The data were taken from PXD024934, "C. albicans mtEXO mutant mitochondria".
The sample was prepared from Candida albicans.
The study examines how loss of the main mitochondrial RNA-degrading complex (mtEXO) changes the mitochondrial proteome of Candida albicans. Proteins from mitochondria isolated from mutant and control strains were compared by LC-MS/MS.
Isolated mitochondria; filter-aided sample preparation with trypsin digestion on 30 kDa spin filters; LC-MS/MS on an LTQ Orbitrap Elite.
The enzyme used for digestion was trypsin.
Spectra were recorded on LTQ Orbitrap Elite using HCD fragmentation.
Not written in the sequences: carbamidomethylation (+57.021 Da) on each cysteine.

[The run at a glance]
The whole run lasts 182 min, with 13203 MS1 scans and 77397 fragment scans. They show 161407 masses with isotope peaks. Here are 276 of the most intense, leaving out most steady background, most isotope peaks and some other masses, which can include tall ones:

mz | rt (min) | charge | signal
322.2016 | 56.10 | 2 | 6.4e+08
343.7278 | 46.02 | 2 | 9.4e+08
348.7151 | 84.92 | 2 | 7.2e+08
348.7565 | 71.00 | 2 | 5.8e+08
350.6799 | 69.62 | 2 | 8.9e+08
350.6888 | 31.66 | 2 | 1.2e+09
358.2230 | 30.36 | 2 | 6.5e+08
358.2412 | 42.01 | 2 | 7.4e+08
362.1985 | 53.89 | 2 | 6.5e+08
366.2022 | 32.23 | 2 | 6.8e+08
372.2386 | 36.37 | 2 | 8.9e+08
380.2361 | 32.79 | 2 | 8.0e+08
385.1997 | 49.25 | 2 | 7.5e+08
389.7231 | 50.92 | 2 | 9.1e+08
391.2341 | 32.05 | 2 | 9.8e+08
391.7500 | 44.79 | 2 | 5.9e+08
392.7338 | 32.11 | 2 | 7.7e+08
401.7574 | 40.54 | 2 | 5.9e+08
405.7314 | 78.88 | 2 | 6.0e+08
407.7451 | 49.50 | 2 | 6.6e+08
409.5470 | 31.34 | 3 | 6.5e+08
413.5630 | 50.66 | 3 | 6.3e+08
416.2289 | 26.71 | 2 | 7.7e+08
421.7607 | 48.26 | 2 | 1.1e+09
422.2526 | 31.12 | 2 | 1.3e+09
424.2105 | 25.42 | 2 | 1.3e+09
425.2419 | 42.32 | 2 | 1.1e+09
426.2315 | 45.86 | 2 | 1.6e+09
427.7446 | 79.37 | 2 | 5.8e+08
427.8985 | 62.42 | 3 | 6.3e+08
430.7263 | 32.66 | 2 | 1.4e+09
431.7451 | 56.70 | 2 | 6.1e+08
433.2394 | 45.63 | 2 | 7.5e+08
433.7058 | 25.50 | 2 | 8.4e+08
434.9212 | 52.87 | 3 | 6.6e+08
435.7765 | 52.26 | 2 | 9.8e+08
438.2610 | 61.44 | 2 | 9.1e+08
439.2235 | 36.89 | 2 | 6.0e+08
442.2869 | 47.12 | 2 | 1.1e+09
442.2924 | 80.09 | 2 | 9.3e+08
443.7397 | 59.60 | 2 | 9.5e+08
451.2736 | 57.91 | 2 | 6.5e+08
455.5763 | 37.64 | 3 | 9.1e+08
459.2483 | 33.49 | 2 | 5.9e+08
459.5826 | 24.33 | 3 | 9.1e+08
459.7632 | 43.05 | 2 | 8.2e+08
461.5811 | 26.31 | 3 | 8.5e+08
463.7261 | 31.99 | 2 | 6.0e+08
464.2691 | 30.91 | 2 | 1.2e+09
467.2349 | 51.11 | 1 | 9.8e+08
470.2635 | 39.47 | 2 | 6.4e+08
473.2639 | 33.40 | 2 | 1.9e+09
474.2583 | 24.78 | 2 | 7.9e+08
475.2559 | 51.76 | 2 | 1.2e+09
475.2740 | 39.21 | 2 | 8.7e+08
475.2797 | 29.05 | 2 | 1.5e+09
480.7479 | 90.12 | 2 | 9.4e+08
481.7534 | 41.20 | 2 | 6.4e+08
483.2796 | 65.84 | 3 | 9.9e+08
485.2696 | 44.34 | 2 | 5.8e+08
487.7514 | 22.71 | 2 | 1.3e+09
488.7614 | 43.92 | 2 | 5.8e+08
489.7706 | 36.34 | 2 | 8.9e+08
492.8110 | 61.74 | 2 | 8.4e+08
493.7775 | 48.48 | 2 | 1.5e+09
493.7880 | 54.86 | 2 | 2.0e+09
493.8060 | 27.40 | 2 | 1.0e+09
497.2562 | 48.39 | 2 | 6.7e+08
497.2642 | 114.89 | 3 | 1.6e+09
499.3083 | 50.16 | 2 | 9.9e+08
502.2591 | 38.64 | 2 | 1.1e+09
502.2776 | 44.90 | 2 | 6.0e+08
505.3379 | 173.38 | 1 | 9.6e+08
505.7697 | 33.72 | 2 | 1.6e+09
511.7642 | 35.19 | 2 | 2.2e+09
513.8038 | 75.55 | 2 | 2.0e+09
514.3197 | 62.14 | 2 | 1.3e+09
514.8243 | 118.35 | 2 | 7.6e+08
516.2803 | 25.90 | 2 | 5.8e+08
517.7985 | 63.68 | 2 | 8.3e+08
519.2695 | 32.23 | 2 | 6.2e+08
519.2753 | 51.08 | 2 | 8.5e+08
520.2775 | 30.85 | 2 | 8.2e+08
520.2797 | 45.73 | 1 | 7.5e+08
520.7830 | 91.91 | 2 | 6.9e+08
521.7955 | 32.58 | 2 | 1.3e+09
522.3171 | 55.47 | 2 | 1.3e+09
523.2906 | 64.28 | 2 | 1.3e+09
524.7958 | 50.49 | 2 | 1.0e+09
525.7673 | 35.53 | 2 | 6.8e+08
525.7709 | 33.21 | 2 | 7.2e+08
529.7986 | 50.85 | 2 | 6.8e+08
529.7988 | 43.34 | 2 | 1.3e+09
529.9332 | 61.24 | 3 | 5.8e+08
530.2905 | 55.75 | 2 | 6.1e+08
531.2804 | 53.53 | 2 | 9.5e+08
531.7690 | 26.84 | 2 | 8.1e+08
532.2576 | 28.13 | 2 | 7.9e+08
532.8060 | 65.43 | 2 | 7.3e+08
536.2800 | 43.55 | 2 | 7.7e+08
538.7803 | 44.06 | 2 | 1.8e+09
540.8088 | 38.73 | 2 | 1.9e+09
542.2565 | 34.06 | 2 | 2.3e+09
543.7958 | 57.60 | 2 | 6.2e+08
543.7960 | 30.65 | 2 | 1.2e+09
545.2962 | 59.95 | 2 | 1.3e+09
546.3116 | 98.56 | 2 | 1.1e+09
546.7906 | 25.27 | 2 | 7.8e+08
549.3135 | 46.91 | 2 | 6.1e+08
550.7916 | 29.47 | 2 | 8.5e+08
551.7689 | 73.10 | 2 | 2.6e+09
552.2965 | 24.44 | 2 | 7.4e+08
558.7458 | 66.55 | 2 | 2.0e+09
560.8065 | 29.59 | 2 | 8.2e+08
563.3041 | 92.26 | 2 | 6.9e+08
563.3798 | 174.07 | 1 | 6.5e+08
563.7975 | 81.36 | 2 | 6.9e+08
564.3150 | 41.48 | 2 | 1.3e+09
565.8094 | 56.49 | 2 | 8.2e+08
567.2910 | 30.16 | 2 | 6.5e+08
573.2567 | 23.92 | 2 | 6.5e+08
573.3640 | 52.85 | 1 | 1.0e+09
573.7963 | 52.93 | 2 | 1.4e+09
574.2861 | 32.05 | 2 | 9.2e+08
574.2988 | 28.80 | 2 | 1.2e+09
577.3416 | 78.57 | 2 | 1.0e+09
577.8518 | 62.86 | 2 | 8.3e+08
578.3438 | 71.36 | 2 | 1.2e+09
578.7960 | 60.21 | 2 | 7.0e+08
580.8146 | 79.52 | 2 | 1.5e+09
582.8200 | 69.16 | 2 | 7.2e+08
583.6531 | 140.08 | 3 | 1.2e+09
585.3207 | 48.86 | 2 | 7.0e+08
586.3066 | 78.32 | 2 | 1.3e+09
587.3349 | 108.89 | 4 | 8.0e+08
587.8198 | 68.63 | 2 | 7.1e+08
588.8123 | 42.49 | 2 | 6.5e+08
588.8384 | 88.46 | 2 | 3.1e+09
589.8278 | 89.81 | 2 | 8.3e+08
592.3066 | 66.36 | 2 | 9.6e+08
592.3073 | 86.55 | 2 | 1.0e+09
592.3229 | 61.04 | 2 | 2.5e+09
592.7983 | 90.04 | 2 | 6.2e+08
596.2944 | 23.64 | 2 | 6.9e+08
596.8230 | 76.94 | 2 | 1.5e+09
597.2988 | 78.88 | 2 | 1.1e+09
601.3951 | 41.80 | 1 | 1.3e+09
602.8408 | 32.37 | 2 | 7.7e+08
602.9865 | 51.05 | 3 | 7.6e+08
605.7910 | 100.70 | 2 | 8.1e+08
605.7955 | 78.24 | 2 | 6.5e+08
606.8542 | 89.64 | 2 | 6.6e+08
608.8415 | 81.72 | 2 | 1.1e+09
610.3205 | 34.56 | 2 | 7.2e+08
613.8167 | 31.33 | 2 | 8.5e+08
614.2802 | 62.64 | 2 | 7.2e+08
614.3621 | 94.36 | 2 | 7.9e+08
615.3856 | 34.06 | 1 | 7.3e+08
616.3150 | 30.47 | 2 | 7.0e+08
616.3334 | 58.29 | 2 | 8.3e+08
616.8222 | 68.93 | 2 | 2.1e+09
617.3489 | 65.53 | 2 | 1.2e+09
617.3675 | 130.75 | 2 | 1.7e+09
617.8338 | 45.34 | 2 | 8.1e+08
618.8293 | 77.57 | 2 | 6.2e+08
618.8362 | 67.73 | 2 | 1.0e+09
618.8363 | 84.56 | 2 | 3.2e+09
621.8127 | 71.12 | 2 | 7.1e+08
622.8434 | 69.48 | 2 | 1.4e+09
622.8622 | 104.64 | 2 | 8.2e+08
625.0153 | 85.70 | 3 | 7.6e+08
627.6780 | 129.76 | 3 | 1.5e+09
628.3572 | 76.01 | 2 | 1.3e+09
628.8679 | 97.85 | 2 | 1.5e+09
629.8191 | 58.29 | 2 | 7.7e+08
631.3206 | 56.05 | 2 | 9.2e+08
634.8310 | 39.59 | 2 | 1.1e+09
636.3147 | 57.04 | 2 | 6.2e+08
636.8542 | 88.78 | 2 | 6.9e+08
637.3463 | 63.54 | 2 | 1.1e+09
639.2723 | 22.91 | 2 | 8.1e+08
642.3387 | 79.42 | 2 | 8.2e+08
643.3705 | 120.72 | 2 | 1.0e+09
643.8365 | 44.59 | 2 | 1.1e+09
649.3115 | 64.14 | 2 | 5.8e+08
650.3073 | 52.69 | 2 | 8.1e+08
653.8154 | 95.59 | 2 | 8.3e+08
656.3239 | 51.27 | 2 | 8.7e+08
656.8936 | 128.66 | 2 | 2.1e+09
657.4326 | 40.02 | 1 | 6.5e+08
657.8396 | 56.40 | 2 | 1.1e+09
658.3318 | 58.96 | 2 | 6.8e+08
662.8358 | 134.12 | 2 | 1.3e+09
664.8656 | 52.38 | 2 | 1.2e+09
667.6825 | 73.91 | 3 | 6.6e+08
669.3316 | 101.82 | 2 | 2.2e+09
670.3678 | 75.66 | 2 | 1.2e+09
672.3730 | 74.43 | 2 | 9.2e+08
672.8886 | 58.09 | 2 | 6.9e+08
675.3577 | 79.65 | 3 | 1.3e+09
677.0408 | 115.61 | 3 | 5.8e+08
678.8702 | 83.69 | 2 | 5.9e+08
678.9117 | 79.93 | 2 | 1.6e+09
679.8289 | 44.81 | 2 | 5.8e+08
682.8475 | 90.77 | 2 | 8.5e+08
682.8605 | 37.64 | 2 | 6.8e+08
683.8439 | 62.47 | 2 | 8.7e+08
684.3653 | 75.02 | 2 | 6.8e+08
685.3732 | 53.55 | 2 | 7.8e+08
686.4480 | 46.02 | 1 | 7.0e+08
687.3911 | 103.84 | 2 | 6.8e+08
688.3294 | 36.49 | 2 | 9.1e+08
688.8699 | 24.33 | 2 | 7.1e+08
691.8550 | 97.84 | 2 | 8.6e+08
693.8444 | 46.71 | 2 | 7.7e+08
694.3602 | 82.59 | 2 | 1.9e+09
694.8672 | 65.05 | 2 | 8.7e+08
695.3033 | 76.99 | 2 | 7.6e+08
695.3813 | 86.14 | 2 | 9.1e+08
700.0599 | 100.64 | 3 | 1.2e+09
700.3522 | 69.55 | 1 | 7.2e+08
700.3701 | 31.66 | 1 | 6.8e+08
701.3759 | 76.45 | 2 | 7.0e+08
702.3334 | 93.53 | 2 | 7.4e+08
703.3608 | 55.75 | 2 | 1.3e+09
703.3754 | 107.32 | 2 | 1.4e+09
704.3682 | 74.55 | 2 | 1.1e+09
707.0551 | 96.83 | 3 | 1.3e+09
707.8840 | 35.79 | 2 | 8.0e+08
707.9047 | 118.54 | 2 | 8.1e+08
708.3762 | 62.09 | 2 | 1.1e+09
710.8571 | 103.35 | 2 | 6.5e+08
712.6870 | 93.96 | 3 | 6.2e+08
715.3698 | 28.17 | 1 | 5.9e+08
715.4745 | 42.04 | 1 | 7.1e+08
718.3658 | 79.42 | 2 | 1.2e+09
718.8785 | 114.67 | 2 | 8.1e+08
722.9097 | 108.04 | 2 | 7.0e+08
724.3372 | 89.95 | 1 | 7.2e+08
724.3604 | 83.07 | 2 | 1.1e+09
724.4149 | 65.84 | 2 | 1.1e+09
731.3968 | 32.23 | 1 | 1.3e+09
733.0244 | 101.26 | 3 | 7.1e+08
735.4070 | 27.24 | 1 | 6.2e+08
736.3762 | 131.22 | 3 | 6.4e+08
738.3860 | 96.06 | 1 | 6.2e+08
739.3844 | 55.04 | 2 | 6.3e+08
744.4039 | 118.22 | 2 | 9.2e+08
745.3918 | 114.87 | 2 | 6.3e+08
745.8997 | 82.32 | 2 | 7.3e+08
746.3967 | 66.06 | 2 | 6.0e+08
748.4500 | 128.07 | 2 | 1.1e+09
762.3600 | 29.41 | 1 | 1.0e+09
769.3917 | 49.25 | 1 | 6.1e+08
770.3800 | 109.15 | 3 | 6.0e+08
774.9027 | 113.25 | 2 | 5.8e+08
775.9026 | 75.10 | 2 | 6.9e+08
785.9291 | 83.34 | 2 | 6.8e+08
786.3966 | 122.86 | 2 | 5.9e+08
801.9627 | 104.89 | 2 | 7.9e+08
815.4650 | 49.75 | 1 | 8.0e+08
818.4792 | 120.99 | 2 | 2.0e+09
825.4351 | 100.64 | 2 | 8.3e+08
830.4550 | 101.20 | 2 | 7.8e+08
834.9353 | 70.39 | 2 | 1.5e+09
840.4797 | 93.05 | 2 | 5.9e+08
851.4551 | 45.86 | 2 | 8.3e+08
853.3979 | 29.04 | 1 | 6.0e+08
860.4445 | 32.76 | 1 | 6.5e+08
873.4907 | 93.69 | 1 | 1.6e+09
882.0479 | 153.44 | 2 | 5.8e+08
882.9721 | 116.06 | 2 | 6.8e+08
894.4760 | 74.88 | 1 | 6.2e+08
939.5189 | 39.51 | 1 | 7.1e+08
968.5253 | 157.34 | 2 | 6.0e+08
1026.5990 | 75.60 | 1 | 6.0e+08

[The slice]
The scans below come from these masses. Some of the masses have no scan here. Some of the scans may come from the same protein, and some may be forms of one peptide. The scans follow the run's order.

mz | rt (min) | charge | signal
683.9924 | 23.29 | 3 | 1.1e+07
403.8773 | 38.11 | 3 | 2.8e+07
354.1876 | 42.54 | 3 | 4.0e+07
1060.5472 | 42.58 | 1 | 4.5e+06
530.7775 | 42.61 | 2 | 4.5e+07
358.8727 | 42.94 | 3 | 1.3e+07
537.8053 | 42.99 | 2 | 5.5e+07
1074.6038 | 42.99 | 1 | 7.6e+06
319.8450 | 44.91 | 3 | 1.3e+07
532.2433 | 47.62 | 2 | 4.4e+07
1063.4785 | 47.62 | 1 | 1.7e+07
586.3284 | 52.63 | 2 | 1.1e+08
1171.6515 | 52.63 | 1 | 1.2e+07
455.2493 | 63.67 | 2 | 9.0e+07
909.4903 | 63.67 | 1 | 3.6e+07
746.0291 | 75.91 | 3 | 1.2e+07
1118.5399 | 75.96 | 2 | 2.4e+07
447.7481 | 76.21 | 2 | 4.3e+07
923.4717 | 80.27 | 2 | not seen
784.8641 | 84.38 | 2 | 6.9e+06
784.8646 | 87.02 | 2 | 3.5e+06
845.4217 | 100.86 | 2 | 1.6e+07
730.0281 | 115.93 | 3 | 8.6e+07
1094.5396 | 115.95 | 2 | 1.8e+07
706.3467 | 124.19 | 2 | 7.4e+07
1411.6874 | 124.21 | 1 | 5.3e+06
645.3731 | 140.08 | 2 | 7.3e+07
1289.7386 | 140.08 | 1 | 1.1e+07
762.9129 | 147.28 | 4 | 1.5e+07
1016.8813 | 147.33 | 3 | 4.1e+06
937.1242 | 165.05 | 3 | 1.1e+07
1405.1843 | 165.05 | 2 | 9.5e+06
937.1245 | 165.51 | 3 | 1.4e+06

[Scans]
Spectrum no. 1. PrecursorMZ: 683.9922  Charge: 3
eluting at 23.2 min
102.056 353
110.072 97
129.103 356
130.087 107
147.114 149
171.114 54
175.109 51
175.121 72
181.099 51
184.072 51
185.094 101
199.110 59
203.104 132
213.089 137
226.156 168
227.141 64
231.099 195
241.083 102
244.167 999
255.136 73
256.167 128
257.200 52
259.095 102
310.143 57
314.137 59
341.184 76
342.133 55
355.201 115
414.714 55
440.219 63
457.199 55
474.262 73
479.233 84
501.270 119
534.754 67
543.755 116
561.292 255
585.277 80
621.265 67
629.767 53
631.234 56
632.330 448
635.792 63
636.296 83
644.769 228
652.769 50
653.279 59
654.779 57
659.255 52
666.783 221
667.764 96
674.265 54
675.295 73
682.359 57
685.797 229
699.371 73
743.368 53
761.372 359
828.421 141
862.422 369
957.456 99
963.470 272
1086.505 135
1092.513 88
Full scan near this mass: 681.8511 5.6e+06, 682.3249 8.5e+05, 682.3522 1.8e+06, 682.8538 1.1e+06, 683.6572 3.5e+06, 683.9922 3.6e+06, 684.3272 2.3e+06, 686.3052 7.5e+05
Peak annotations: 147.114 = y1 +K | 244.167 = y2 +P | 474.262 = y4 +TE | 561.292 = y5 +S | 632.330 = y6 +A | 761.372 = y7 +E | 862.422 = y8 +T | 963.470 = y9 +T | 1092.513 = y10 +E | 257.200 = b2 +KK | 129.103 = b2^2 | 501.270 = b4 +DE | 699.371 = b6 +PT | 828.421 = b7 +E | 414.714 = b7^2 | 957.456 = b8 +E | 479.233 = b8^2 | 1086.505 = b9 +E | 543.755 = b9^2 | 130.087 = y1-17 | 226.156 = y2-18 | 227.141 = y2-17 | 743.368 = y7-18 | 355.201 = b3-17 | 341.184 = b6-18^2 | 534.754 = b9-18^2 | 585.277 = b10-18^2 | 635.792 = b11-18^2 | 636.296 = b11-17^2 | 171.114 = internal PT-28 | 175.109 = internal TT-28 | 181.099 = internal PT-18 | 185.094 = internal TT-18 | 199.110 = internal PT | 203.104 = internal TT | 213.089 = internal TE-18 | 231.099 = internal TE | 241.083 = internal EE-18 | 259.095 = internal EE | 342.133 = internal DEP | 457.199 = internal EPTE | 102.056 = imm(E)
Top hit: KKDEPTEEETTEASTEPK isolated at M+1 0.99

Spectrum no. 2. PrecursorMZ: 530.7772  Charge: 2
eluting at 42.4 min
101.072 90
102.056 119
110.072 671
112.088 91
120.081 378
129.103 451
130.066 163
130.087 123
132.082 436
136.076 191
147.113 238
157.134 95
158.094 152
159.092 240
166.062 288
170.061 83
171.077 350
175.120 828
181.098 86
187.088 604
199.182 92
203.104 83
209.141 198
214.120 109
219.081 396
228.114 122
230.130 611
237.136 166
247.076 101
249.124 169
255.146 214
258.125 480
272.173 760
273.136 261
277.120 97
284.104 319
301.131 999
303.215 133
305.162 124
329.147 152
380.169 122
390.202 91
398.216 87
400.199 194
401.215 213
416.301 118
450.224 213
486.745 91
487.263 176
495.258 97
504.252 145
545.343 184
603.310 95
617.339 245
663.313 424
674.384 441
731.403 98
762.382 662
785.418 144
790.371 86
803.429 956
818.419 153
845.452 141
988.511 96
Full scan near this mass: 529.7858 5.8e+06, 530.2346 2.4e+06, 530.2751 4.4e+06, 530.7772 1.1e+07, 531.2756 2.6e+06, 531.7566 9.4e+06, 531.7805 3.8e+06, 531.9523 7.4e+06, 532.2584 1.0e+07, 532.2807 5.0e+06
Peak annotations: 175.120 = y1 +R | 303.215 = y2 +K | 416.301 = y3 +L | 545.343 = y4 +E | 674.384 = y5 +E | 803.429 = y6 +E | 495.258 = y7^2 +W | 258.125 = b2 +AW | 158.094 = y1-17 | 785.418 = y6-18 | 486.745 = y7-17^2 | 230.130 = a2 | 102.056 = imm(E) | 112.088 = imm(R-17) | 159.092 = imm(W)
Top hit: AWEEELKR 0.99
Probable co-eluting peptide: YHVFDEPR [z=2] - 272.173 = y2 | 301.131 = b2 | 400.199 = b3 | 401.215 = y3 | 663.313 = y5 | 762.382 = y6

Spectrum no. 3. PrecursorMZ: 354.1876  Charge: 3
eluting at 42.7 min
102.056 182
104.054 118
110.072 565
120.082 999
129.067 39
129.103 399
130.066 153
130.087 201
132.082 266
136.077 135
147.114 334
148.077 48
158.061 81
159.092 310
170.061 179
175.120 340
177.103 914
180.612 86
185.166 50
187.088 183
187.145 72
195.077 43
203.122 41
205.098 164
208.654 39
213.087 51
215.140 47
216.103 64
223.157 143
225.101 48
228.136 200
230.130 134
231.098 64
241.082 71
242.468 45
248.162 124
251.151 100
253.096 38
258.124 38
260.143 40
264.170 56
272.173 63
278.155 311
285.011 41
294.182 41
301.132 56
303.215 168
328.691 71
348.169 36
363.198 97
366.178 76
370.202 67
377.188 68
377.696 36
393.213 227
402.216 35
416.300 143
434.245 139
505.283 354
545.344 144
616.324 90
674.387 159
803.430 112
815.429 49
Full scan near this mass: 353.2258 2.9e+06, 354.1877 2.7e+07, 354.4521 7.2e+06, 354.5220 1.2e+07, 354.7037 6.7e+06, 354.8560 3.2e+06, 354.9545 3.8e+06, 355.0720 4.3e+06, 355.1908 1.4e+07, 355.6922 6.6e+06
The same neutral mass as scan 2, in a different charge state and at about the same time. The peaks in common include that scan's b2, y1, y2, y3, y4, y5 and y6.
Peak annotations: 175.120 = y1 +R | 303.215 = y2 +K | 416.300 = y3 +L | 208.654 = y3^2 | 545.344 = y4 +E | 674.387 = y5 +E | 803.430 = y6 +E | 402.216 = y6^2 | 258.124 = b2 +AW | 264.170 = y4-18^2 | 328.691 = y5-18^2 | 393.213 = y6-18^2 | 230.130 = a2 | 102.056 = imm(E) | 159.092 = imm(W)
Top hit: AWEEELKR 0.99

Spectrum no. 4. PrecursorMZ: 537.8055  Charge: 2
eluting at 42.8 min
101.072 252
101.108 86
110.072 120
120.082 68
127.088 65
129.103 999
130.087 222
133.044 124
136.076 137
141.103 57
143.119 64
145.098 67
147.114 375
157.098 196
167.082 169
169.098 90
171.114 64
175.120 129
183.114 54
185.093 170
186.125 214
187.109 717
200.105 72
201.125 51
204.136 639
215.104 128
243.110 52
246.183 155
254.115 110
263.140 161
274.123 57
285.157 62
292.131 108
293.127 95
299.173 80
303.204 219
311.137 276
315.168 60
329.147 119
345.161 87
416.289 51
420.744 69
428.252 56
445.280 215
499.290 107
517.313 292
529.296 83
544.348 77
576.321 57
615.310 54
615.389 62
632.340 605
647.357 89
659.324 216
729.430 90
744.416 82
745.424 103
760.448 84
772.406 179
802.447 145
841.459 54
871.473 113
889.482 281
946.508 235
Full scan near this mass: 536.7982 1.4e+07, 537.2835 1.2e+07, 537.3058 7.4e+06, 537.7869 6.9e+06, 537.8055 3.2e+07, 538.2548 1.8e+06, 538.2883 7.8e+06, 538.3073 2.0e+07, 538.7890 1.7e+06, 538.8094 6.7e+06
Peak annotations: 147.114 = y1 +K | 204.136 = y2 +G | 303.204 = y3 +V | 416.289 = y4 +I | 576.321 = y5 +C | 647.357 = y6 +A | 760.448 = y7 +L | 889.482 = y8 +E | 946.508 = y9 +G | 186.125 = b2 +KG | 315.168 = b3 +E | 428.252 = b4 +L | 499.290 = b5 +A | 659.324 = b6 +C | 772.406 = b7 +I | 871.473 = b8 +V | 129.103 = y1-18 | 130.087 = y1-17 | 187.109 = y2-17 | 169.098 = b2-17 | 101.108 = a1 | 744.416 = a7 | 529.296 = precursor-17^2 | 157.098 = internal VG | 274.123 = internal CI | 345.161 = internal LAC | 133.044 = imm(C(cam))
Top hit: KGELACIVGK 0.99
Probable co-eluting peptide: DVQNAVAQVK [z=2] - 215.104 = b2 | 246.183 = y2 | 445.280 = y4 | 544.348 = y5 | 615.389 = y6 | 729.430 = y7

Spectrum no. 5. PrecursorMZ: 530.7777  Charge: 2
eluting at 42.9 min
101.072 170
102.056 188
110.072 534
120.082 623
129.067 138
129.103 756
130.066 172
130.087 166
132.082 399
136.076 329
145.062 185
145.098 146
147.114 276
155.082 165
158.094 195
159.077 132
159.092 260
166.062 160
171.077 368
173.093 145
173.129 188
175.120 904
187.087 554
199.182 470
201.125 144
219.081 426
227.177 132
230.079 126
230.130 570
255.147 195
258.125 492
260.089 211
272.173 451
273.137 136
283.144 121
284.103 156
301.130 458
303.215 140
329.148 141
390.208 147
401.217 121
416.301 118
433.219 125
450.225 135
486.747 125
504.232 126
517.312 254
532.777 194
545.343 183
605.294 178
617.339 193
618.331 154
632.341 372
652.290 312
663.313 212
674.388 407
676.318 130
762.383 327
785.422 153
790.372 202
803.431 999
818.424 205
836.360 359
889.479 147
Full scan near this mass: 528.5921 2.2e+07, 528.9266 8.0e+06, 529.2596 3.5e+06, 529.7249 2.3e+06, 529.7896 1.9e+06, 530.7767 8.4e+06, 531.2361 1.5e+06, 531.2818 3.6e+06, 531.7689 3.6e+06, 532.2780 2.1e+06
Same neutral mass as scan 3, in a different charge state and at about the same time. Recurring here: scan 3's b2, y1, y2, y3, y4, y5 and y6.
Peak annotations: 175.120 = y1 +R | 303.215 = y2 +K | 416.301 = y3 +L | 545.343 = y4 +E | 674.388 = y5 +E | 803.431 = y6 +E | 258.125 = b2 +AW | 158.094 = y1-17 | 785.422 = y6-18 | 486.747 = y7-17^2 | 230.130 = a2 | 102.056 = imm(E) | 159.092 = imm(W)
Top hit: AWEEELKR 0.99

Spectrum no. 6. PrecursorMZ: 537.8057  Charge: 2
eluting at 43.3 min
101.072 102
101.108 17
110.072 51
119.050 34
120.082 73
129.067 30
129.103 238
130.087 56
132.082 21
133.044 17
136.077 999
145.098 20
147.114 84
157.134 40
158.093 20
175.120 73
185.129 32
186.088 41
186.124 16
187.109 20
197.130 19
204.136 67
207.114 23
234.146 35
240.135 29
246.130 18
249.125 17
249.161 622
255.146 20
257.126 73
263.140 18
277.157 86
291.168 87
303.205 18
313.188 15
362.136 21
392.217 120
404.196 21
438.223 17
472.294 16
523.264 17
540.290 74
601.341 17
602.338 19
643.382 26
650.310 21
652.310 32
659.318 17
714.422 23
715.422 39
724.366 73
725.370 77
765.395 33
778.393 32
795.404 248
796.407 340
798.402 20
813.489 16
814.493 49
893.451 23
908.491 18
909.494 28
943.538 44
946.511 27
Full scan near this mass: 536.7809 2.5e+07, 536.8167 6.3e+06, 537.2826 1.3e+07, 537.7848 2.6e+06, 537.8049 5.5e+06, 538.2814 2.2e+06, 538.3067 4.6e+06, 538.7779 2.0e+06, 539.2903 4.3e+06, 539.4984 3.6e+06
The same precursor as scan 4. Shared peaks include scan 4's b2, b6, y1, y2, y3 and y9.
Peak annotations: 147.114 = y1 +K | 204.136 = y2 +G | 303.205 = y3 +V | 946.511 = y9 | 186.124 = b2 +KG | 659.318 = b6 | 129.103 = y1-18 | 130.087 = y1-17 | 187.109 = y2-17 | 101.108 = a1 | 133.044 = imm(C(cam))
Top hit: KGELACIVGK 0.90

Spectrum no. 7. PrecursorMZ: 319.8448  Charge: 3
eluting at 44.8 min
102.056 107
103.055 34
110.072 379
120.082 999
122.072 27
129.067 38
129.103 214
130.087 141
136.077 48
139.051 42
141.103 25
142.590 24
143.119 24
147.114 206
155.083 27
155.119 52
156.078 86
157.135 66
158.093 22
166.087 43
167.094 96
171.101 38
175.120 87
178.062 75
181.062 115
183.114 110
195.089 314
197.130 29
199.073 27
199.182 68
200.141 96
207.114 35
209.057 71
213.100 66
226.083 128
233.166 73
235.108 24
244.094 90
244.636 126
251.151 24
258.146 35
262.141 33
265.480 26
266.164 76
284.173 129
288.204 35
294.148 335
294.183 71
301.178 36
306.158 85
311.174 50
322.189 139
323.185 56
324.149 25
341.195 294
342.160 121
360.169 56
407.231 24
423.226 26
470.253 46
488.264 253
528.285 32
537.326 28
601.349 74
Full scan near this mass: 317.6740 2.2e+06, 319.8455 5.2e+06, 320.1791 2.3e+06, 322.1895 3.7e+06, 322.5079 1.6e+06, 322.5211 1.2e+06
Peak annotations: 147.114 = y1 +K | 284.173 = y2 +H | 142.590 = y2^2 | 341.195 = y3 +G | 171.101 = y3^2 | 488.264 = y4 +F | 244.636 = y4^2 | 601.349 = y5 +L | 301.178 = y5^2 | 244.094 = b2 +EN | 129.103 = y1-18 | 130.087 = y1-17 | 266.164 = y2-18 | 323.185 = y3-18 | 470.253 = y4-18 | 226.083 = b2-18 | 102.056 = a1 | 167.094 = internal GH-28 | 195.089 = internal GH | 342.160 = internal FGH | 110.072 = imm(H) | 120.082 = imm(F)
Top hit: ENILFGHK 0.99

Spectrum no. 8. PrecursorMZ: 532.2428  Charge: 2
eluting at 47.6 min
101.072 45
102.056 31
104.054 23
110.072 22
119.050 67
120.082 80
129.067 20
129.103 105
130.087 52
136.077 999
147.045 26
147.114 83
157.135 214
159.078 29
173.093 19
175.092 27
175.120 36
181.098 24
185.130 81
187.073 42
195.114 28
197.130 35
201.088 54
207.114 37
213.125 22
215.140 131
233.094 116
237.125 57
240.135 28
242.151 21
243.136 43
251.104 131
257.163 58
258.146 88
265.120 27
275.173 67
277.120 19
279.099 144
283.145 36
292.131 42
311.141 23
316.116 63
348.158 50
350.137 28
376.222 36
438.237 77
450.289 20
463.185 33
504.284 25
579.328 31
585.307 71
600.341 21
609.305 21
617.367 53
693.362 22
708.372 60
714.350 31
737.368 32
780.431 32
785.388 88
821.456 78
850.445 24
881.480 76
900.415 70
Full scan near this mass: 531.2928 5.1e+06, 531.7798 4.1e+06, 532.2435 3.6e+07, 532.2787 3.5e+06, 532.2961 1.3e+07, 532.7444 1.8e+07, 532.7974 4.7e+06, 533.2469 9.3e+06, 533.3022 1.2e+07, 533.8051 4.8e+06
Peak annotations: 147.114 = y1 +K | 275.173 = y2 +Q | 438.237 = y3 +Y | 585.307 = y4 +F | 714.350 = y5 +E | 785.388 = y6 +A | 900.415 = y7 +D | 279.099 = b2 +YD | 350.137 = b3 +A | 129.103 = y1-18 | 130.087 = y1-17 | 257.163 = y2-18 | 258.146 = y2-17 | 251.104 = a2 | 159.078 = internal DA-28 | 173.093 = internal AE-28 | 187.073 = internal DA | 201.088 = internal AE | 277.120 = internal EF | 283.145 = internal FY-28 | 292.131 = internal YQ | 311.141 = internal FY | 316.116 = internal DAE | 348.158 = internal AEF | 463.185 = internal DAEF | 101.072 = imm(Q) | 102.056 = imm(E) | 120.082 = imm(F) | 136.077 = imm(Y)
Top hit: YDAEFYQK 0.99

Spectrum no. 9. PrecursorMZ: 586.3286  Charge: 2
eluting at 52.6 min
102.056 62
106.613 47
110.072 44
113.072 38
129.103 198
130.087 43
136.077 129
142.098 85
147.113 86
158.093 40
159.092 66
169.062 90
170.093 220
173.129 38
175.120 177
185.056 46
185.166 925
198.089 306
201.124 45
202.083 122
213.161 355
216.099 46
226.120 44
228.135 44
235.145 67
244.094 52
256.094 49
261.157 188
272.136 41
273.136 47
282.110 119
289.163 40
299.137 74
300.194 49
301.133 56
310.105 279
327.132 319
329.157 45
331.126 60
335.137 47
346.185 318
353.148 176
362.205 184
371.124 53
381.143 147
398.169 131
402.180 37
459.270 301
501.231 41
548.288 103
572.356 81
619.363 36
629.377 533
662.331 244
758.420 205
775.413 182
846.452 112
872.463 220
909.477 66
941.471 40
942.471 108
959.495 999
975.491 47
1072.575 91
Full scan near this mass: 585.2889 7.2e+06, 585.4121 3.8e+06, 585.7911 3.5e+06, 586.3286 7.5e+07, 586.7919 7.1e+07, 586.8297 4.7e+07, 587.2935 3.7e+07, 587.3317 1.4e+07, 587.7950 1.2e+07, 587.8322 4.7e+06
Peak annotations: 175.120 = y1 +R | 289.163 = y2 +N | 346.185 = y3 +G | 459.270 = y4 +I | 572.356 = y5 +L | 629.377 = y6 +G | 758.420 = y7 +E | 872.463 = y8 +N | 959.495 = y9 +S | 1072.575 = y10 +L | 213.161 = b2 +VL | 300.194 = b3 +S | 158.093 = y1-17 | 272.136 = y2-17 | 329.157 = y3-17 | 942.471 = y9-17 | 185.166 = a2 | 173.129 = internal LS-28 | 201.124 = internal LS | 202.083 = internal SN | 216.099 = internal NE-28 | 244.094 = internal NE | 331.126 = internal SNE | 102.056 = imm(E)
Top hit: VLSNEGLIGNR 0.99

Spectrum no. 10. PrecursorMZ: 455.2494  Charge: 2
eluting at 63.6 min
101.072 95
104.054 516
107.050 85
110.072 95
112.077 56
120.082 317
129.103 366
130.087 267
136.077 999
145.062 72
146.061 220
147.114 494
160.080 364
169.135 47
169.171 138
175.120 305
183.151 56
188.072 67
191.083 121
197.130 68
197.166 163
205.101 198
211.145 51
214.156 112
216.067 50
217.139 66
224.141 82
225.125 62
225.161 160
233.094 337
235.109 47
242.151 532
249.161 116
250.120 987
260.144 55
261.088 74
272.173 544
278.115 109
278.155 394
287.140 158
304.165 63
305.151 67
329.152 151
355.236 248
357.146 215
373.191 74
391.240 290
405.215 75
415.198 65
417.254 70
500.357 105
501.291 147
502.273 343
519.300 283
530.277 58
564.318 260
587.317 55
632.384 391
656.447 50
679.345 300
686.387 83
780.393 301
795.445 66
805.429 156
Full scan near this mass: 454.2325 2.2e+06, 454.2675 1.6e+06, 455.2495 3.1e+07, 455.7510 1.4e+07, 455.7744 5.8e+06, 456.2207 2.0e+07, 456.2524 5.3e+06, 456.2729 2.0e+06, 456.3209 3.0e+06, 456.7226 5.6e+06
Peak annotations: 147.114 = y1 +K | 278.155 = y2 +M | 391.240 = y3 +L | 519.300 = y4 +Q | 632.384 = y5 +I | 795.445 = y6 +Y | 278.115 = b2 +NY | 129.103 = y1-18 | 130.087 = y1-17 | 260.144 = y2-18 | 501.291 = y4-18 | 502.273 = y4-17 | 261.088 = b2-17 | 373.191 = b3-18 | 250.120 = a2 | 214.156 = internal IQ-28 | 242.151 = internal IQ | 355.236 = internal IQL | 405.215 = internal YIQ | 101.072 = imm(Q) | 104.054 = imm(M) | 136.077 = imm(Y)
Top hit: NYIQLMK 0.99

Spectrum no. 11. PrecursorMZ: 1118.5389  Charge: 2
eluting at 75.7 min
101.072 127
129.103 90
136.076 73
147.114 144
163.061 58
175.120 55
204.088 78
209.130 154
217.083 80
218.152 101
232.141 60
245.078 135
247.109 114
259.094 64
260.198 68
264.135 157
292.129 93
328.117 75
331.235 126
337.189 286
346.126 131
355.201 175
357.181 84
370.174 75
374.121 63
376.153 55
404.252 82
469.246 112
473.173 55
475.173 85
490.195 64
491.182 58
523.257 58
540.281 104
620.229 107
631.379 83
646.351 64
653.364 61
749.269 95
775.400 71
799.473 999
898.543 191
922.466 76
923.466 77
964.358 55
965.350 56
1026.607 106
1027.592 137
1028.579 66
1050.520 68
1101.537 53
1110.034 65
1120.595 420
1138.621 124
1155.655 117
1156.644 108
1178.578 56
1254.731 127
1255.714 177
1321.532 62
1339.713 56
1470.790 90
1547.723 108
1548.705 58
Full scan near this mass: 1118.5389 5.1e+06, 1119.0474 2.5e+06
Peak annotations: 147.114 = y1 +K | 260.198 = y2 +L | 331.235 = y3 +A | 631.379 = y6 +SNV | 799.473 = y8 +PA | 898.543 = y9 +V | 1027.592 = y10 +E | 1155.655 = y11 +Q | 1254.731 = y12 +V | 1470.790 = y14 +SE | 922.466 = y17^2 +DEE | 292.129 = b2 +QY | 129.103 = y1-18 | 1138.621 = y11-17 | 376.153 = b3-17 | 490.195 = b4-18 | 491.182 = b4-17 | 620.229 = b5-17 | 749.269 = b6-17 | 964.358 = b8-18 | 965.350 = b8-17 | 1321.532 = b11-17 | 101.072 = a1 | 264.135 = a2 | 1110.034 = precursor-17^2 | 217.083 = internal TD | 245.078 = internal DE | 259.094 = internal EE | 328.117 = internal TDE-18 | 346.126 = internal TDE | 355.201 = internal VPAS | 357.181 = internal EVQ | 370.174 = internal PASN | 374.121 = internal DEE | 469.246 = internal PASNV | 475.173 = internal TDEE | 540.281 = internal PASNVA | 136.076 = imm(Y)
Top hit: QYTDEESEVQEVPASNVALK 0.99

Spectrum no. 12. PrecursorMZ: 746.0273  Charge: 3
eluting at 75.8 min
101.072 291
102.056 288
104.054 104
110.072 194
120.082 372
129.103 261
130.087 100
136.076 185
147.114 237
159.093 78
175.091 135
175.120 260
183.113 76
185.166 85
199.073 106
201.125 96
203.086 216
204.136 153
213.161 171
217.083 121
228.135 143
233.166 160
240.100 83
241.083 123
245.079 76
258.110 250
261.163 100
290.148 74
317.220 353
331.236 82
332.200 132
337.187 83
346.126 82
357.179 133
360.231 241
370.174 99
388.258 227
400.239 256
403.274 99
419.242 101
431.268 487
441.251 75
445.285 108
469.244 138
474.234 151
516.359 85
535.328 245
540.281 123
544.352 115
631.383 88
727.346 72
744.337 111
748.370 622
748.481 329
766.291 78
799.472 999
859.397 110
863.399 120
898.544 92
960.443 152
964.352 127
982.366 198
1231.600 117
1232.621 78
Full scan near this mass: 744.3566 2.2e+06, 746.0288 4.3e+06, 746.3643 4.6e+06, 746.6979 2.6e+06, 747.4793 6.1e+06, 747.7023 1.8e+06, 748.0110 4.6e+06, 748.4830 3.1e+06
The same neutral mass as scan 11, at another charge and at about the same time. Shared peaks include scan 11's y1, y3, y6, y8 and y9.
Peak annotations: 147.114 = y1 +K | 331.236 = y3 +AL | 544.352 = y5 +NV | 631.383 = y6 +S | 799.472 = y8 +PA | 400.239 = y8^2 | 898.544 = y9 +V | 766.291 = b6 | 982.366 = b8 +SE | 129.103 = y1-18 | 130.087 = y1-17 | 964.352 = b8-18 | 101.072 = a1 | 346.126 = internal TDE | 357.179 = internal EVQ | 370.174 = internal PASN | 469.244 = internal PASNV | 540.281 = internal PASNVA | 102.056 = imm(E) | 136.076 = imm(Y)
Top hit: QYTDEESEVQEVPASNVALK 0.90

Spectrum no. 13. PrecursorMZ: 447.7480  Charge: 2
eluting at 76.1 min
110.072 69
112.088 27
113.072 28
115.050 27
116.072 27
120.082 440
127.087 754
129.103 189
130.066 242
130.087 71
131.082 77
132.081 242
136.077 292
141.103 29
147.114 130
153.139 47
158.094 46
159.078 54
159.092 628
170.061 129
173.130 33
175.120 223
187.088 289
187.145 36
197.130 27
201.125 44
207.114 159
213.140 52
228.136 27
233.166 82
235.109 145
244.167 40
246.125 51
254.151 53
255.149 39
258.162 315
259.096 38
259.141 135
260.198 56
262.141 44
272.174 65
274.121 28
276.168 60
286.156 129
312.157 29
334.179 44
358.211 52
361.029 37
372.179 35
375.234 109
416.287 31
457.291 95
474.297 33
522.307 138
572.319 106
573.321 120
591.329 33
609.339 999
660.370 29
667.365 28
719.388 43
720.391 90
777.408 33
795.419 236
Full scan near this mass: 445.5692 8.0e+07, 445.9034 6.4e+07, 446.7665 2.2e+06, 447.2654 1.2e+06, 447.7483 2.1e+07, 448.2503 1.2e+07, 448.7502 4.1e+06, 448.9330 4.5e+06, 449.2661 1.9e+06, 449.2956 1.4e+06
Peak annotations: 175.120 = y1 +R | 276.168 = y2 +T | 375.234 = y3 +V | 522.307 = y4 +F | 609.339 = y5 +S | 795.419 = y6 +W | 286.156 = b2 +VW | 158.094 = y1-17 | 259.141 = y2-17 | 358.211 = y3-17 | 591.329 = y5-18 | 777.408 = y6-18 | 258.162 = a2 | 173.130 = internal VT-28 | 201.125 = internal VT | 207.114 = internal SF-28 | 235.109 = internal SF | 246.125 = internal WS-28 | 274.121 = internal WS | 334.179 = internal SFV | 112.088 = imm(R-17) | 120.082 = imm(F) | 159.092 = imm(W)
Top hit: VWSFVTR 0.99

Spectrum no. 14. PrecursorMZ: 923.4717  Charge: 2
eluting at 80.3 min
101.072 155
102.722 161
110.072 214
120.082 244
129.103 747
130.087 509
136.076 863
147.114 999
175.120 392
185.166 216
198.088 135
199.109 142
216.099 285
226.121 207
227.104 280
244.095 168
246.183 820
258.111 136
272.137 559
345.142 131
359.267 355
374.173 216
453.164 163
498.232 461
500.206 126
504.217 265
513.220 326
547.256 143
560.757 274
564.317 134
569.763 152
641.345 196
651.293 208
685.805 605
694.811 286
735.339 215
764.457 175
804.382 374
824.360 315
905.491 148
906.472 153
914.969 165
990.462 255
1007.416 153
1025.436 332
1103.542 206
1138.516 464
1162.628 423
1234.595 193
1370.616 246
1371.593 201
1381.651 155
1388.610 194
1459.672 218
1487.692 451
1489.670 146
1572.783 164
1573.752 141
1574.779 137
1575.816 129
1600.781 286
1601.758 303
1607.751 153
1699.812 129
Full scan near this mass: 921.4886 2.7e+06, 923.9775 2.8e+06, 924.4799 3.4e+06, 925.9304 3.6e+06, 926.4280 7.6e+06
Peak annotations: 147.114 = y1 +K | 246.183 = y2 +V | 359.267 = y3 +I | 272.137 = b2 +RD | 498.232 = b4 +PE | 824.360 = b7 +PND | 1025.436 = b9 +NS | 513.220 = b9^2 | 1138.516 = b10 +I | 569.763 = b10^2 | 651.293 = b11^2 +Y | 1388.610 = b12 +S | 694.811 = b12^2 | 1487.692 = b13 +V | 1600.781 = b14 +I | 129.103 = y1-18 | 130.087 = y1-17 | 1007.416 = b9-18 | 504.217 = b9-18^2 | 560.757 = b10-18^2 | 1370.616 = b12-18 | 1371.593 = b12-17 | 685.805 = b12-18^2 | 735.339 = b13-18^2 | 1572.783 = a14 | 914.969 = precursor-17^2 | 199.109 = internal PE-28 | 227.104 = internal PE | 136.076 = imm(Y)
Top hit: RDPEPNDNSIYSVIVK 0.99

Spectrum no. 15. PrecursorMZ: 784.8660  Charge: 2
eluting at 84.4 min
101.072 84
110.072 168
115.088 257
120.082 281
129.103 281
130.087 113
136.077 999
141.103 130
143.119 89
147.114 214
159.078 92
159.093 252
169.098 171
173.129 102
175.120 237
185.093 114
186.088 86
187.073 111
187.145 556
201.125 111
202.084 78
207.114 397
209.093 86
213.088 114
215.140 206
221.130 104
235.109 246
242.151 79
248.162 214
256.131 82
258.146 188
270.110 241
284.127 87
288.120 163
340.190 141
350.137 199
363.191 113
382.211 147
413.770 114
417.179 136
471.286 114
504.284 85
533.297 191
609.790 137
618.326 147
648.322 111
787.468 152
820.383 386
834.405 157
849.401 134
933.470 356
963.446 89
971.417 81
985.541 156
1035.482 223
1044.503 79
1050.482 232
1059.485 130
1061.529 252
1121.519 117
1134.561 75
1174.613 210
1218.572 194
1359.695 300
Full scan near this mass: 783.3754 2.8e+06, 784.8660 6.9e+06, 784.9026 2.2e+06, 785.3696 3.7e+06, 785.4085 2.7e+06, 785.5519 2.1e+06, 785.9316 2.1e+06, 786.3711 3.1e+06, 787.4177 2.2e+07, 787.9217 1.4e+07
Peak annotations: 147.114 = y1 +K | 504.284 = y4 +TQQ | 849.401 = y7 +SEE | 1035.482 = y8 +W | 1134.561 = y9 +V | 187.073 = b2 +DA | 288.120 = b3 +T | 129.103 = y1-18 | 130.087 = y1-17 | 258.146 = y2-17 | 270.110 = b3-18 | 417.179 = b4-18 | 159.078 = a2 | 101.072 = imm(Q) | 120.082 = imm(F) | 159.093 = imm(W)
Top hit: DATFVWSEETQQK 0.99

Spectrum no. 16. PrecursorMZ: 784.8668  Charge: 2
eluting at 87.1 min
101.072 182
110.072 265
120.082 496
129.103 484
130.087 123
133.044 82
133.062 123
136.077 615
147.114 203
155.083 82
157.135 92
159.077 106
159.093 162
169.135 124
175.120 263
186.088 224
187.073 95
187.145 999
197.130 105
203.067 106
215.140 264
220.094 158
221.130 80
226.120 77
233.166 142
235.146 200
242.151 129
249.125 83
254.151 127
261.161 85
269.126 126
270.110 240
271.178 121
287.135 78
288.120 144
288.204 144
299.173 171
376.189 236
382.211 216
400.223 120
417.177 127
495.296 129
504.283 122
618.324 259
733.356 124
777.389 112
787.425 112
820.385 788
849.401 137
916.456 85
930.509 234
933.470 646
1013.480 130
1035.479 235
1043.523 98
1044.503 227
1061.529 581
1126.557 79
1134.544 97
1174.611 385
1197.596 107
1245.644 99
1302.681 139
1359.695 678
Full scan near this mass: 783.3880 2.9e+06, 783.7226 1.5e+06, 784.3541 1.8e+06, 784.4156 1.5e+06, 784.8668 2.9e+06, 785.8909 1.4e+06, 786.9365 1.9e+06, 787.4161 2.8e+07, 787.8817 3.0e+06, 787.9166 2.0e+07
The same precursor as scan 15, but 3 min later. Recurring here: that scan's b2, b3, y1, y4, y7, y8 and y9.
Peak annotations: 147.114 = y1 +K | 504.283 = y4 +TQQ | 849.401 = y7 +SEE | 1035.479 = y8 +W | 1134.544 = y9 +V | 187.073 = b2 +DA | 288.120 = b3 +T | 129.103 = y1-18 | 130.087 = y1-17 | 270.110 = b3-18 | 417.177 = b4-18 | 159.077 = a2 | 101.072 = imm(Q) | 120.082 = imm(F) | 159.093 = imm(W)
Top hit: DATFVWSEETQQK 0.99

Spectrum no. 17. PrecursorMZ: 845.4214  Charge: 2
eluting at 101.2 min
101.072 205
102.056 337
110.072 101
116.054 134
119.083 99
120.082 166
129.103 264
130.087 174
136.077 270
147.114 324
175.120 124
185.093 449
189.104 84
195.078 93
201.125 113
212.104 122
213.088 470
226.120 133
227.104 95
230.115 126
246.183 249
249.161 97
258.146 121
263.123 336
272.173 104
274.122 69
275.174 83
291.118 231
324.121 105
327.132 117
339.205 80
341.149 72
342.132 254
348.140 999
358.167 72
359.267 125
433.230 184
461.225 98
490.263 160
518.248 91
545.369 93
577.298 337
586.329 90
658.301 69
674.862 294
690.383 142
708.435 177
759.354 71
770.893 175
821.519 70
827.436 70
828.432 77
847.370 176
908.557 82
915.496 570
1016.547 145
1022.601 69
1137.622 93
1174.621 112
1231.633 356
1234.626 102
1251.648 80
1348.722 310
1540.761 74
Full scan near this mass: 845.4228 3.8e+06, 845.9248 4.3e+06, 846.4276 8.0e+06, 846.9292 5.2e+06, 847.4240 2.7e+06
Relative to scan 14, this peptide measures about 156.10 Da lighter. The peaks in common include scan 14's y1, y2 and y3. Moved by the same mass: that scan's b4 to 342.132 (b3 here).
Peak annotations: 147.114 = y1 +K | 246.183 = y2 +V | 359.267 = y3 +I | 545.369 = y5 +SV | 708.435 = y6 +Y | 821.519 = y7 +I | 908.557 = y8 +S | 1022.601 = y9 +N | 1137.622 = y10 +D | 1348.722 = y12 +PN | 674.862 = y12^2 | 213.088 = b2 +DP | 342.132 = b3 +E | 129.103 = y1-18 | 130.087 = y1-17 | 195.078 = b2-18 | 324.121 = b3-18 | 185.093 = a2 | 327.132 = internal PND | 341.149 = internal EPN | 102.056 = imm(E) | 136.077 = imm(Y)
Top hit: DPEPNDNSIYSVIVK 0.99

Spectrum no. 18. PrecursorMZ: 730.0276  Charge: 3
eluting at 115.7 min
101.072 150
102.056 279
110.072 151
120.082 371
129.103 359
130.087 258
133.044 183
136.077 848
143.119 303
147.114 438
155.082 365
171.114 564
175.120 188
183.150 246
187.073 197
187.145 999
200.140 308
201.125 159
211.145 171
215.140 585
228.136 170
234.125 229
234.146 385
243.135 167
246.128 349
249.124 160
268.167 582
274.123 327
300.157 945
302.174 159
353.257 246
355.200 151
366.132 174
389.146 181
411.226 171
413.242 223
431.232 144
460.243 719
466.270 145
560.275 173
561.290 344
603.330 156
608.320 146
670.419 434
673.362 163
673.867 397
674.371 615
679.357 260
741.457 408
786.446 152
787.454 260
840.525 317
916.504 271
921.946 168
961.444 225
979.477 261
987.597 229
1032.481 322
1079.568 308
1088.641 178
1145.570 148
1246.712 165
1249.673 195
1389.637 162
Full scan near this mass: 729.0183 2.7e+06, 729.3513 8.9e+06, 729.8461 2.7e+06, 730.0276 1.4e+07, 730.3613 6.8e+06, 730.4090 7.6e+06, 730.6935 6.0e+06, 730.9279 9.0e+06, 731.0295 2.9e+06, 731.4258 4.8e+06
Peak annotations: 147.114 = y1 +K | 466.270 = y4 +GYV | 603.330 = y5 +H | 961.444 = y8 +DDQ | 1032.481 = y9 +A | 1145.570 = y10 +L | 1389.637 = y12 +DE | 171.114 = b2 +IG | 300.157 = b3 +E | 413.242 = b4 +L | 129.103 = y1-18 | 130.087 = y1-17 | 143.119 = a2 | 101.072 = imm(Q) | 102.056 = imm(E) | 110.072 = imm(H) | 133.044 = imm(C(cam)) | 136.077 = imm(Y)
Top hit: IGELLCLDELADDQHGYVK 0.99
Probable co-eluting peptide: LPGLYEIITPESK [z=2] - 211.145 = b2 | 234.146 = y2 | 268.167 = b3 | 460.243 = y4 | 561.290 = y5 | 673.362 = b6 | 786.446 = b7 | 916.504 = y8 | 1079.568 = y9 | 1249.673 = y11

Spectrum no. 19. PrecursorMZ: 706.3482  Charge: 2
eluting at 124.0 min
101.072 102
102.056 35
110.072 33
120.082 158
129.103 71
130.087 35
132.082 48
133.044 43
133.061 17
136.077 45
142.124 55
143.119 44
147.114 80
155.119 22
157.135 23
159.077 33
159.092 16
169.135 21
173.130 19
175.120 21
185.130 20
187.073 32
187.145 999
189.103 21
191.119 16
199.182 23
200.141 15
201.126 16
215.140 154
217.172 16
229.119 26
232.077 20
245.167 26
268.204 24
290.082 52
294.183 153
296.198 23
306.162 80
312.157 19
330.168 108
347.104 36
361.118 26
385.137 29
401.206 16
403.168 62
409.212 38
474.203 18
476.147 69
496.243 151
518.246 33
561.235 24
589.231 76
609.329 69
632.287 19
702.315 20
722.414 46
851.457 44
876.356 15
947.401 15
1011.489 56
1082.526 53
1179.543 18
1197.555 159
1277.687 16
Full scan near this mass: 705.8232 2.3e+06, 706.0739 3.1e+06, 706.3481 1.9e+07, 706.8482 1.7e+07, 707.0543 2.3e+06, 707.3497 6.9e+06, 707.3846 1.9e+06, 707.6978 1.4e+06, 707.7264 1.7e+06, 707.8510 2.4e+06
Peak annotations: 147.114 = y1 +K | 294.183 = y2 +F | 409.212 = y3 +D | 496.243 = y4 +S | 609.329 = y5 +I | 722.414 = y6 +L | 851.457 = y7 +E | 1011.489 = y8 +C | 1082.526 = y9 +A | 1197.555 = y10 +D | 215.140 = b2 +TI | 330.168 = b3 +D | 401.206 = b4 +A | 561.235 = b5 +C | 129.103 = y1-18 | 130.087 = y1-17 | 1179.543 = y10-18 | 312.157 = b3-18 | 187.145 = a2 | 159.077 = internal DA-28 | 173.130 = internal IS-28 | 187.073 = internal DA | 201.126 = internal IS | 229.119 = internal ID | 232.077 = internal AC | 290.082 = internal CE | 347.104 = internal DAC | 361.118 = internal ACE | 403.168 = internal CEL | 474.203 = internal ACEL | 476.147 = internal DACE | 102.056 = imm(E) | 120.082 = imm(F) | 133.044 = imm(C(cam))
Top hit: TIDACELISDFK 0.99

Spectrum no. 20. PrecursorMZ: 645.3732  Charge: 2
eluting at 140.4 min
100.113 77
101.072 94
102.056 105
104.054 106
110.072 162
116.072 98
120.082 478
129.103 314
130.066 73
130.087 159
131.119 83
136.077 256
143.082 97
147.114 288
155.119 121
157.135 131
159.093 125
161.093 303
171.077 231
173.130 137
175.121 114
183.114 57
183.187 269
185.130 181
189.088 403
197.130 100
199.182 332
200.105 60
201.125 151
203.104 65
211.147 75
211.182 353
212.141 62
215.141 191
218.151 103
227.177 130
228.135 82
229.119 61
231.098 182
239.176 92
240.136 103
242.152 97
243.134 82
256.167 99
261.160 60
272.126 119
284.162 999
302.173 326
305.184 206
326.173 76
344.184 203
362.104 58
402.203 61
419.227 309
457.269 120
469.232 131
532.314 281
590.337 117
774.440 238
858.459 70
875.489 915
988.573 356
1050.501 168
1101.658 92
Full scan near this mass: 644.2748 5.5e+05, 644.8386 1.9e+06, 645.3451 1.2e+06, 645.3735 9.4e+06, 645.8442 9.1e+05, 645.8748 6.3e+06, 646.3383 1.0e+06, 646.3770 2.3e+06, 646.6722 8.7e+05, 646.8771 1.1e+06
Peak annotations: 147.114 = y1 +K | 218.151 = y2 +A | 305.184 = y3 +S | 419.227 = y4 +N | 532.314 = y5 +L | 774.440 = y7 +EI | 875.489 = y8 +T | 988.573 = y9 +I | 1101.658 = y10 +L | 189.088 = b2 +TS | 302.173 = b3 +L | 129.103 = y1-18 | 130.087 = y1-17 | 201.125 = y2-17 | 402.203 = y4-17 | 858.459 = y8-17 | 171.077 = b2-18 | 284.162 = b3-18 | 161.093 = a2 | 197.130 = internal IT-18 | 199.182 = internal LI-28 | 203.104 = internal TE-28 | 215.141 = internal IT | 227.177 = internal LI | 228.135 = internal LN | 231.098 = internal TE | 243.134 = internal EI | 326.173 = internal ITE-18 | 344.184 = internal ITE | 457.269 = internal LITE | 102.056 = imm(E)
Top hit: TSLITEILNSAK 0.99

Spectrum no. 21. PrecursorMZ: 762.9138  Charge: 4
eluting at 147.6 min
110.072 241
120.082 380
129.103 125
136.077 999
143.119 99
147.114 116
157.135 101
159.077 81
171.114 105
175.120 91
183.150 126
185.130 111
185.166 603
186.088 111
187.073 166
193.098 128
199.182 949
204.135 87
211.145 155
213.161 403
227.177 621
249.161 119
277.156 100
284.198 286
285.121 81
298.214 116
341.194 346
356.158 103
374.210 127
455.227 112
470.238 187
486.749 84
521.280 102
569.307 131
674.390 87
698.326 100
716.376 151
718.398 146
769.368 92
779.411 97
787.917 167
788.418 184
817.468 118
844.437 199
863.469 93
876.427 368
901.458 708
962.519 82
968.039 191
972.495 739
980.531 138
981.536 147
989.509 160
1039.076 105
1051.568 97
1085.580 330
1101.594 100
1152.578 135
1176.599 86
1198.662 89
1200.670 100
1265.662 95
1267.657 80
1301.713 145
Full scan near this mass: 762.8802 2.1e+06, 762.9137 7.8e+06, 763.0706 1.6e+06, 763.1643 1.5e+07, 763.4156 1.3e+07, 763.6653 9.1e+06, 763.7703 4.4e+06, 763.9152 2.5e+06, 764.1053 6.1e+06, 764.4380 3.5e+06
Peak annotations: 147.114 = y1 +K | 204.135 = y2 +G | 341.194 = y3 +H | 470.238 = y4 +E | 569.307 = y5 +V | 716.376 = y6 +F | 844.437 = y8 +GA | 901.458 = y9 +G | 972.495 = y10 +A | 486.749 = y10^2 | 1085.580 = y11 +I | 1198.662 = y12 +L | 227.177 = b2 +IL | 298.214 = b3 +A | 787.917 = b15^2 | 1039.076 = b19^2 | 129.103 = y1-18 | 779.411 = b15-17^2 | 199.182 = a2 | 157.135 = internal LA-28 | 185.130 = internal LA | 185.166 = internal VL-28 | 186.088 = internal AN | 213.161 = internal VL | 249.161 = internal IY-28 | 277.156 = internal IY | 110.072 = imm(H) | 120.082 = imm(F) | 136.077 = imm(Y) | 788.418 = b15^2+i
Top hit: ILATNSVPVLHEANDIYLIAGGAFVEHGK 0.99

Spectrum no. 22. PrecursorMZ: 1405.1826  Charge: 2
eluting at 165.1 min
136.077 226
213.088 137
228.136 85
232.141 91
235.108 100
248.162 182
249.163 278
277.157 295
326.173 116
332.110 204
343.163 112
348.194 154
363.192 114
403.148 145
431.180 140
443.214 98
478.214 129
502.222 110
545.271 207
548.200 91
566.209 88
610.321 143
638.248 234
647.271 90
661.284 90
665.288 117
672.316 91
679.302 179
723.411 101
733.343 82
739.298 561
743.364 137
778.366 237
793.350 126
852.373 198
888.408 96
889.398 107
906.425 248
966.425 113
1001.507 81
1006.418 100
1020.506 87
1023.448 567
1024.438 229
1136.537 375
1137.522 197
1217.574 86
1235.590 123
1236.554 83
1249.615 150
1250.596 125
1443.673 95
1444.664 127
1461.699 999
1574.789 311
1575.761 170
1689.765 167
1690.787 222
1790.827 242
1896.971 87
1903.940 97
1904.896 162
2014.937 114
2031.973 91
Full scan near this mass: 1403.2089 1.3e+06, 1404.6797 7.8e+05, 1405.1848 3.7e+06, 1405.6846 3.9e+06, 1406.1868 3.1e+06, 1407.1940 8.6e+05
Peak annotations: 248.162 = y2 +TK | 363.192 = y3 +D | 478.214 = y4 +D | 638.248 = y5 +C | 739.298 = y6 +T | 852.373 = y7 +I | 966.425 = y8 +N | 1023.448 = y9 +G | 1136.537 = y10 +L | 1249.615 = y11 +I | 1461.699 = y13 +PD | 1574.789 = y14 +L | 1903.940 = y17 +LTD | 277.157 = b2 +IY | 348.194 = b3 +A | 679.302 = b6 +TDD | 778.366 = b7 +V | 906.425 = b8 +Q | 1235.590 = b11 +LTD | 1006.418 = y9-17 | 1443.673 = y13-18 | 1444.664 = y13-17 | 661.284 = b6-18 | 888.408 = b8-18 | 889.398 = b8-17 | 1001.507 = b9-18 | 1217.574 = b11-18 | 249.163 = a2 | 213.088 = internal PD | 228.136 = internal VQ | 235.108 = internal YA | 326.173 = internal DLP | 332.110 = internal TDD | 343.163 = internal DVQ | 403.148 = internal ATDD | 431.180 = internal TDDV | 610.321 = internal PDILGN | 136.077 = imm(Y)
Top hit: IYATDDVQLTDLPDILGNITCDDTK 0.99

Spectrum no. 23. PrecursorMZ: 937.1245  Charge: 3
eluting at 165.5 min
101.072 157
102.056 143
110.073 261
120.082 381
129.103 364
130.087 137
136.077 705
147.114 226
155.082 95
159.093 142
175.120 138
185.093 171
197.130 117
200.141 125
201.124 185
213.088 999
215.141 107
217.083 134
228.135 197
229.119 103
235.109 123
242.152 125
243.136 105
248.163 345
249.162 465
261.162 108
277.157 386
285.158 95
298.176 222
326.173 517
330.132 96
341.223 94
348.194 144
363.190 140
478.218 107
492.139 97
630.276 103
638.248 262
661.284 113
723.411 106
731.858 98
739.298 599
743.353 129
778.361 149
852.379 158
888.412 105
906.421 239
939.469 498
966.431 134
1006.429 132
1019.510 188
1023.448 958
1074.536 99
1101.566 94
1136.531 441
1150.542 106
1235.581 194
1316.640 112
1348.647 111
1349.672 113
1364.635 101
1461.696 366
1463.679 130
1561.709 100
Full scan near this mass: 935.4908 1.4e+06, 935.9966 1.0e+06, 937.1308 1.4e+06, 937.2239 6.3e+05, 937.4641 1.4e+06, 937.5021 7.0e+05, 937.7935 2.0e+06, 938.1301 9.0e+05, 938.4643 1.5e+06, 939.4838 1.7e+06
The same neutral mass as scan 22, at another charge and at about the same time. Shared peaks include scan 22's y4, y5, y6, y7, y8, y9, y10 and y13.
Peak annotations: 147.114 = y1 +K | 248.163 = y2 +T | 363.190 = y3 +D | 478.218 = y4 +D | 638.248 = y5 +C | 739.298 = y6 +T | 852.379 = y7 +I | 966.431 = y8 +N | 1023.448 = y9 +G | 1136.531 = y10 +L | 1364.635 = y12 +DI | 1461.696 = y13 +P | 277.157 = b2 +IY | 348.194 = b3 +A | 778.361 = b7 | 906.421 = b8 +Q | 1019.510 = b9 +L | 1235.581 = b11 +TD | 1348.647 = b12 +L | 129.103 = y1-18 | 130.087 = y1-17 | 1006.429 = y9-17 | 661.284 = b6-18 | 888.412 = b8-18 | 249.162 = a2 | 185.093 = internal PD-28 | 197.130 = internal LT-18 | 200.141 = internal VQ-28 | 201.124 = internal DL-28 | 213.088 = internal PD | 215.141 = internal LT | 217.083 = internal TD | 228.135 = internal VQ | 229.119 = internal DL | 235.109 = internal YA | 242.152 = internal QL | 285.158 = internal LGN | 326.173 = internal DLP | 330.132 = internal DDV | 341.223 = internal VQL | 492.139 = internal TCDD | 101.072 = imm(Q) | 136.077 = imm(Y)
Top hit: IYATDDVQLTDLPDILGNITCDDTK 0.99

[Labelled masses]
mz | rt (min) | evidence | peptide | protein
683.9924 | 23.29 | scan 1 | KKDEPTEEETTEASTEPK isolated at M+1 | MLT1
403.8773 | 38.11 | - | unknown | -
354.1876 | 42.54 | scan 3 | AWEEELKR | MLT1
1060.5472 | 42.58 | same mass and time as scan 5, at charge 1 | AWEEELKR | MLT1
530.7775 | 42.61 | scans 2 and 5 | AWEEELKR | MLT1
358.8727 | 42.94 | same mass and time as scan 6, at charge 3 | KGELACIVGK | MLT1
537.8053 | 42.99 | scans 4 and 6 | KGELACIVGK | MLT1
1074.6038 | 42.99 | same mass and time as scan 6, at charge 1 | KGELACIVGK | MLT1
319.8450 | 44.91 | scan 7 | ENILFGHK | MLT1
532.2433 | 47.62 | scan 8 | YDAEFYQK | MLT1
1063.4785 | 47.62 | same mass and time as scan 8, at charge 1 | YDAEFYQK | MLT1
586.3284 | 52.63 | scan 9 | VLSNEGLIGNR | MLT1
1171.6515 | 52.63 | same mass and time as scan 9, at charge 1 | VLSNEGLIGNR | MLT1
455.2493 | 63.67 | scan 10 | NYIQLMK | MLT1
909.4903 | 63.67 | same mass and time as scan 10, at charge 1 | NYIQLMK | MLT1
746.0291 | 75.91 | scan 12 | QYTDEESEVQEVPASNVALK | MLT1
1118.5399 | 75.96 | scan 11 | QYTDEESEVQEVPASNVALK | MLT1
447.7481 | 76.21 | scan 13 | VWSFVTR | MLT1
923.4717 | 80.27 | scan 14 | RDPEPNDNSIYSVIVK | MLT1
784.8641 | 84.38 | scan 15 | DATFVWSEETQQK | MLT1
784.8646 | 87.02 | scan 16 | DATFVWSEETQQK | MLT1
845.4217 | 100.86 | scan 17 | DPEPNDNSIYSVIVK | MLT1
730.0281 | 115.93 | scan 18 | IGELLCLDELADDQHGYVK | MLT1
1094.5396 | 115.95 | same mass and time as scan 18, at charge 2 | IGELLCLDELADDQHGYVK | MLT1
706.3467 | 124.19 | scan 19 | TIDACELISDFK | MLT1
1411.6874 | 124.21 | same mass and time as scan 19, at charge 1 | TIDACELISDFK | MLT1
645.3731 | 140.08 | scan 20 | TSLITEILNSAK | MLT1
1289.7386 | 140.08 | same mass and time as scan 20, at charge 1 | TSLITEILNSAK | MLT1
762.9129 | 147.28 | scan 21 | ILATNSVPVLHEANDIYLIAGGAFVEHGK | MLT1
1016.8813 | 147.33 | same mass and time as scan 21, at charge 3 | ILATNSVPVLHEANDIYLIAGGAFVEHGK | MLT1
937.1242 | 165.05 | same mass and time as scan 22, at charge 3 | IYATDDVQLTDLPDILGNITCDDTK | MLT1
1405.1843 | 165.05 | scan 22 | IYATDDVQLTDLPDILGNITCDDTK | MLT1
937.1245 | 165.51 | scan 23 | IYATDDVQLTDLPDILGNITCDDTK | MLT1

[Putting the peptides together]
- Scans 1, 2, 3, 4, 5, 6, 7, 8, 9, 10, 11, 12, 13, 14, 15, 16, 17, 18, 19, 20, 21, 22 and 23: 17 peptides of Multiple drug resistance-associated protein-like transporter 1 (MLT1, Q5A762). These scans cover residues 251-275, 281-288, 298-304, 495-501, 507-518, 621-688, 696-705, 761-788, 847-857, 860-888 and 909-926 of its 1606 residues.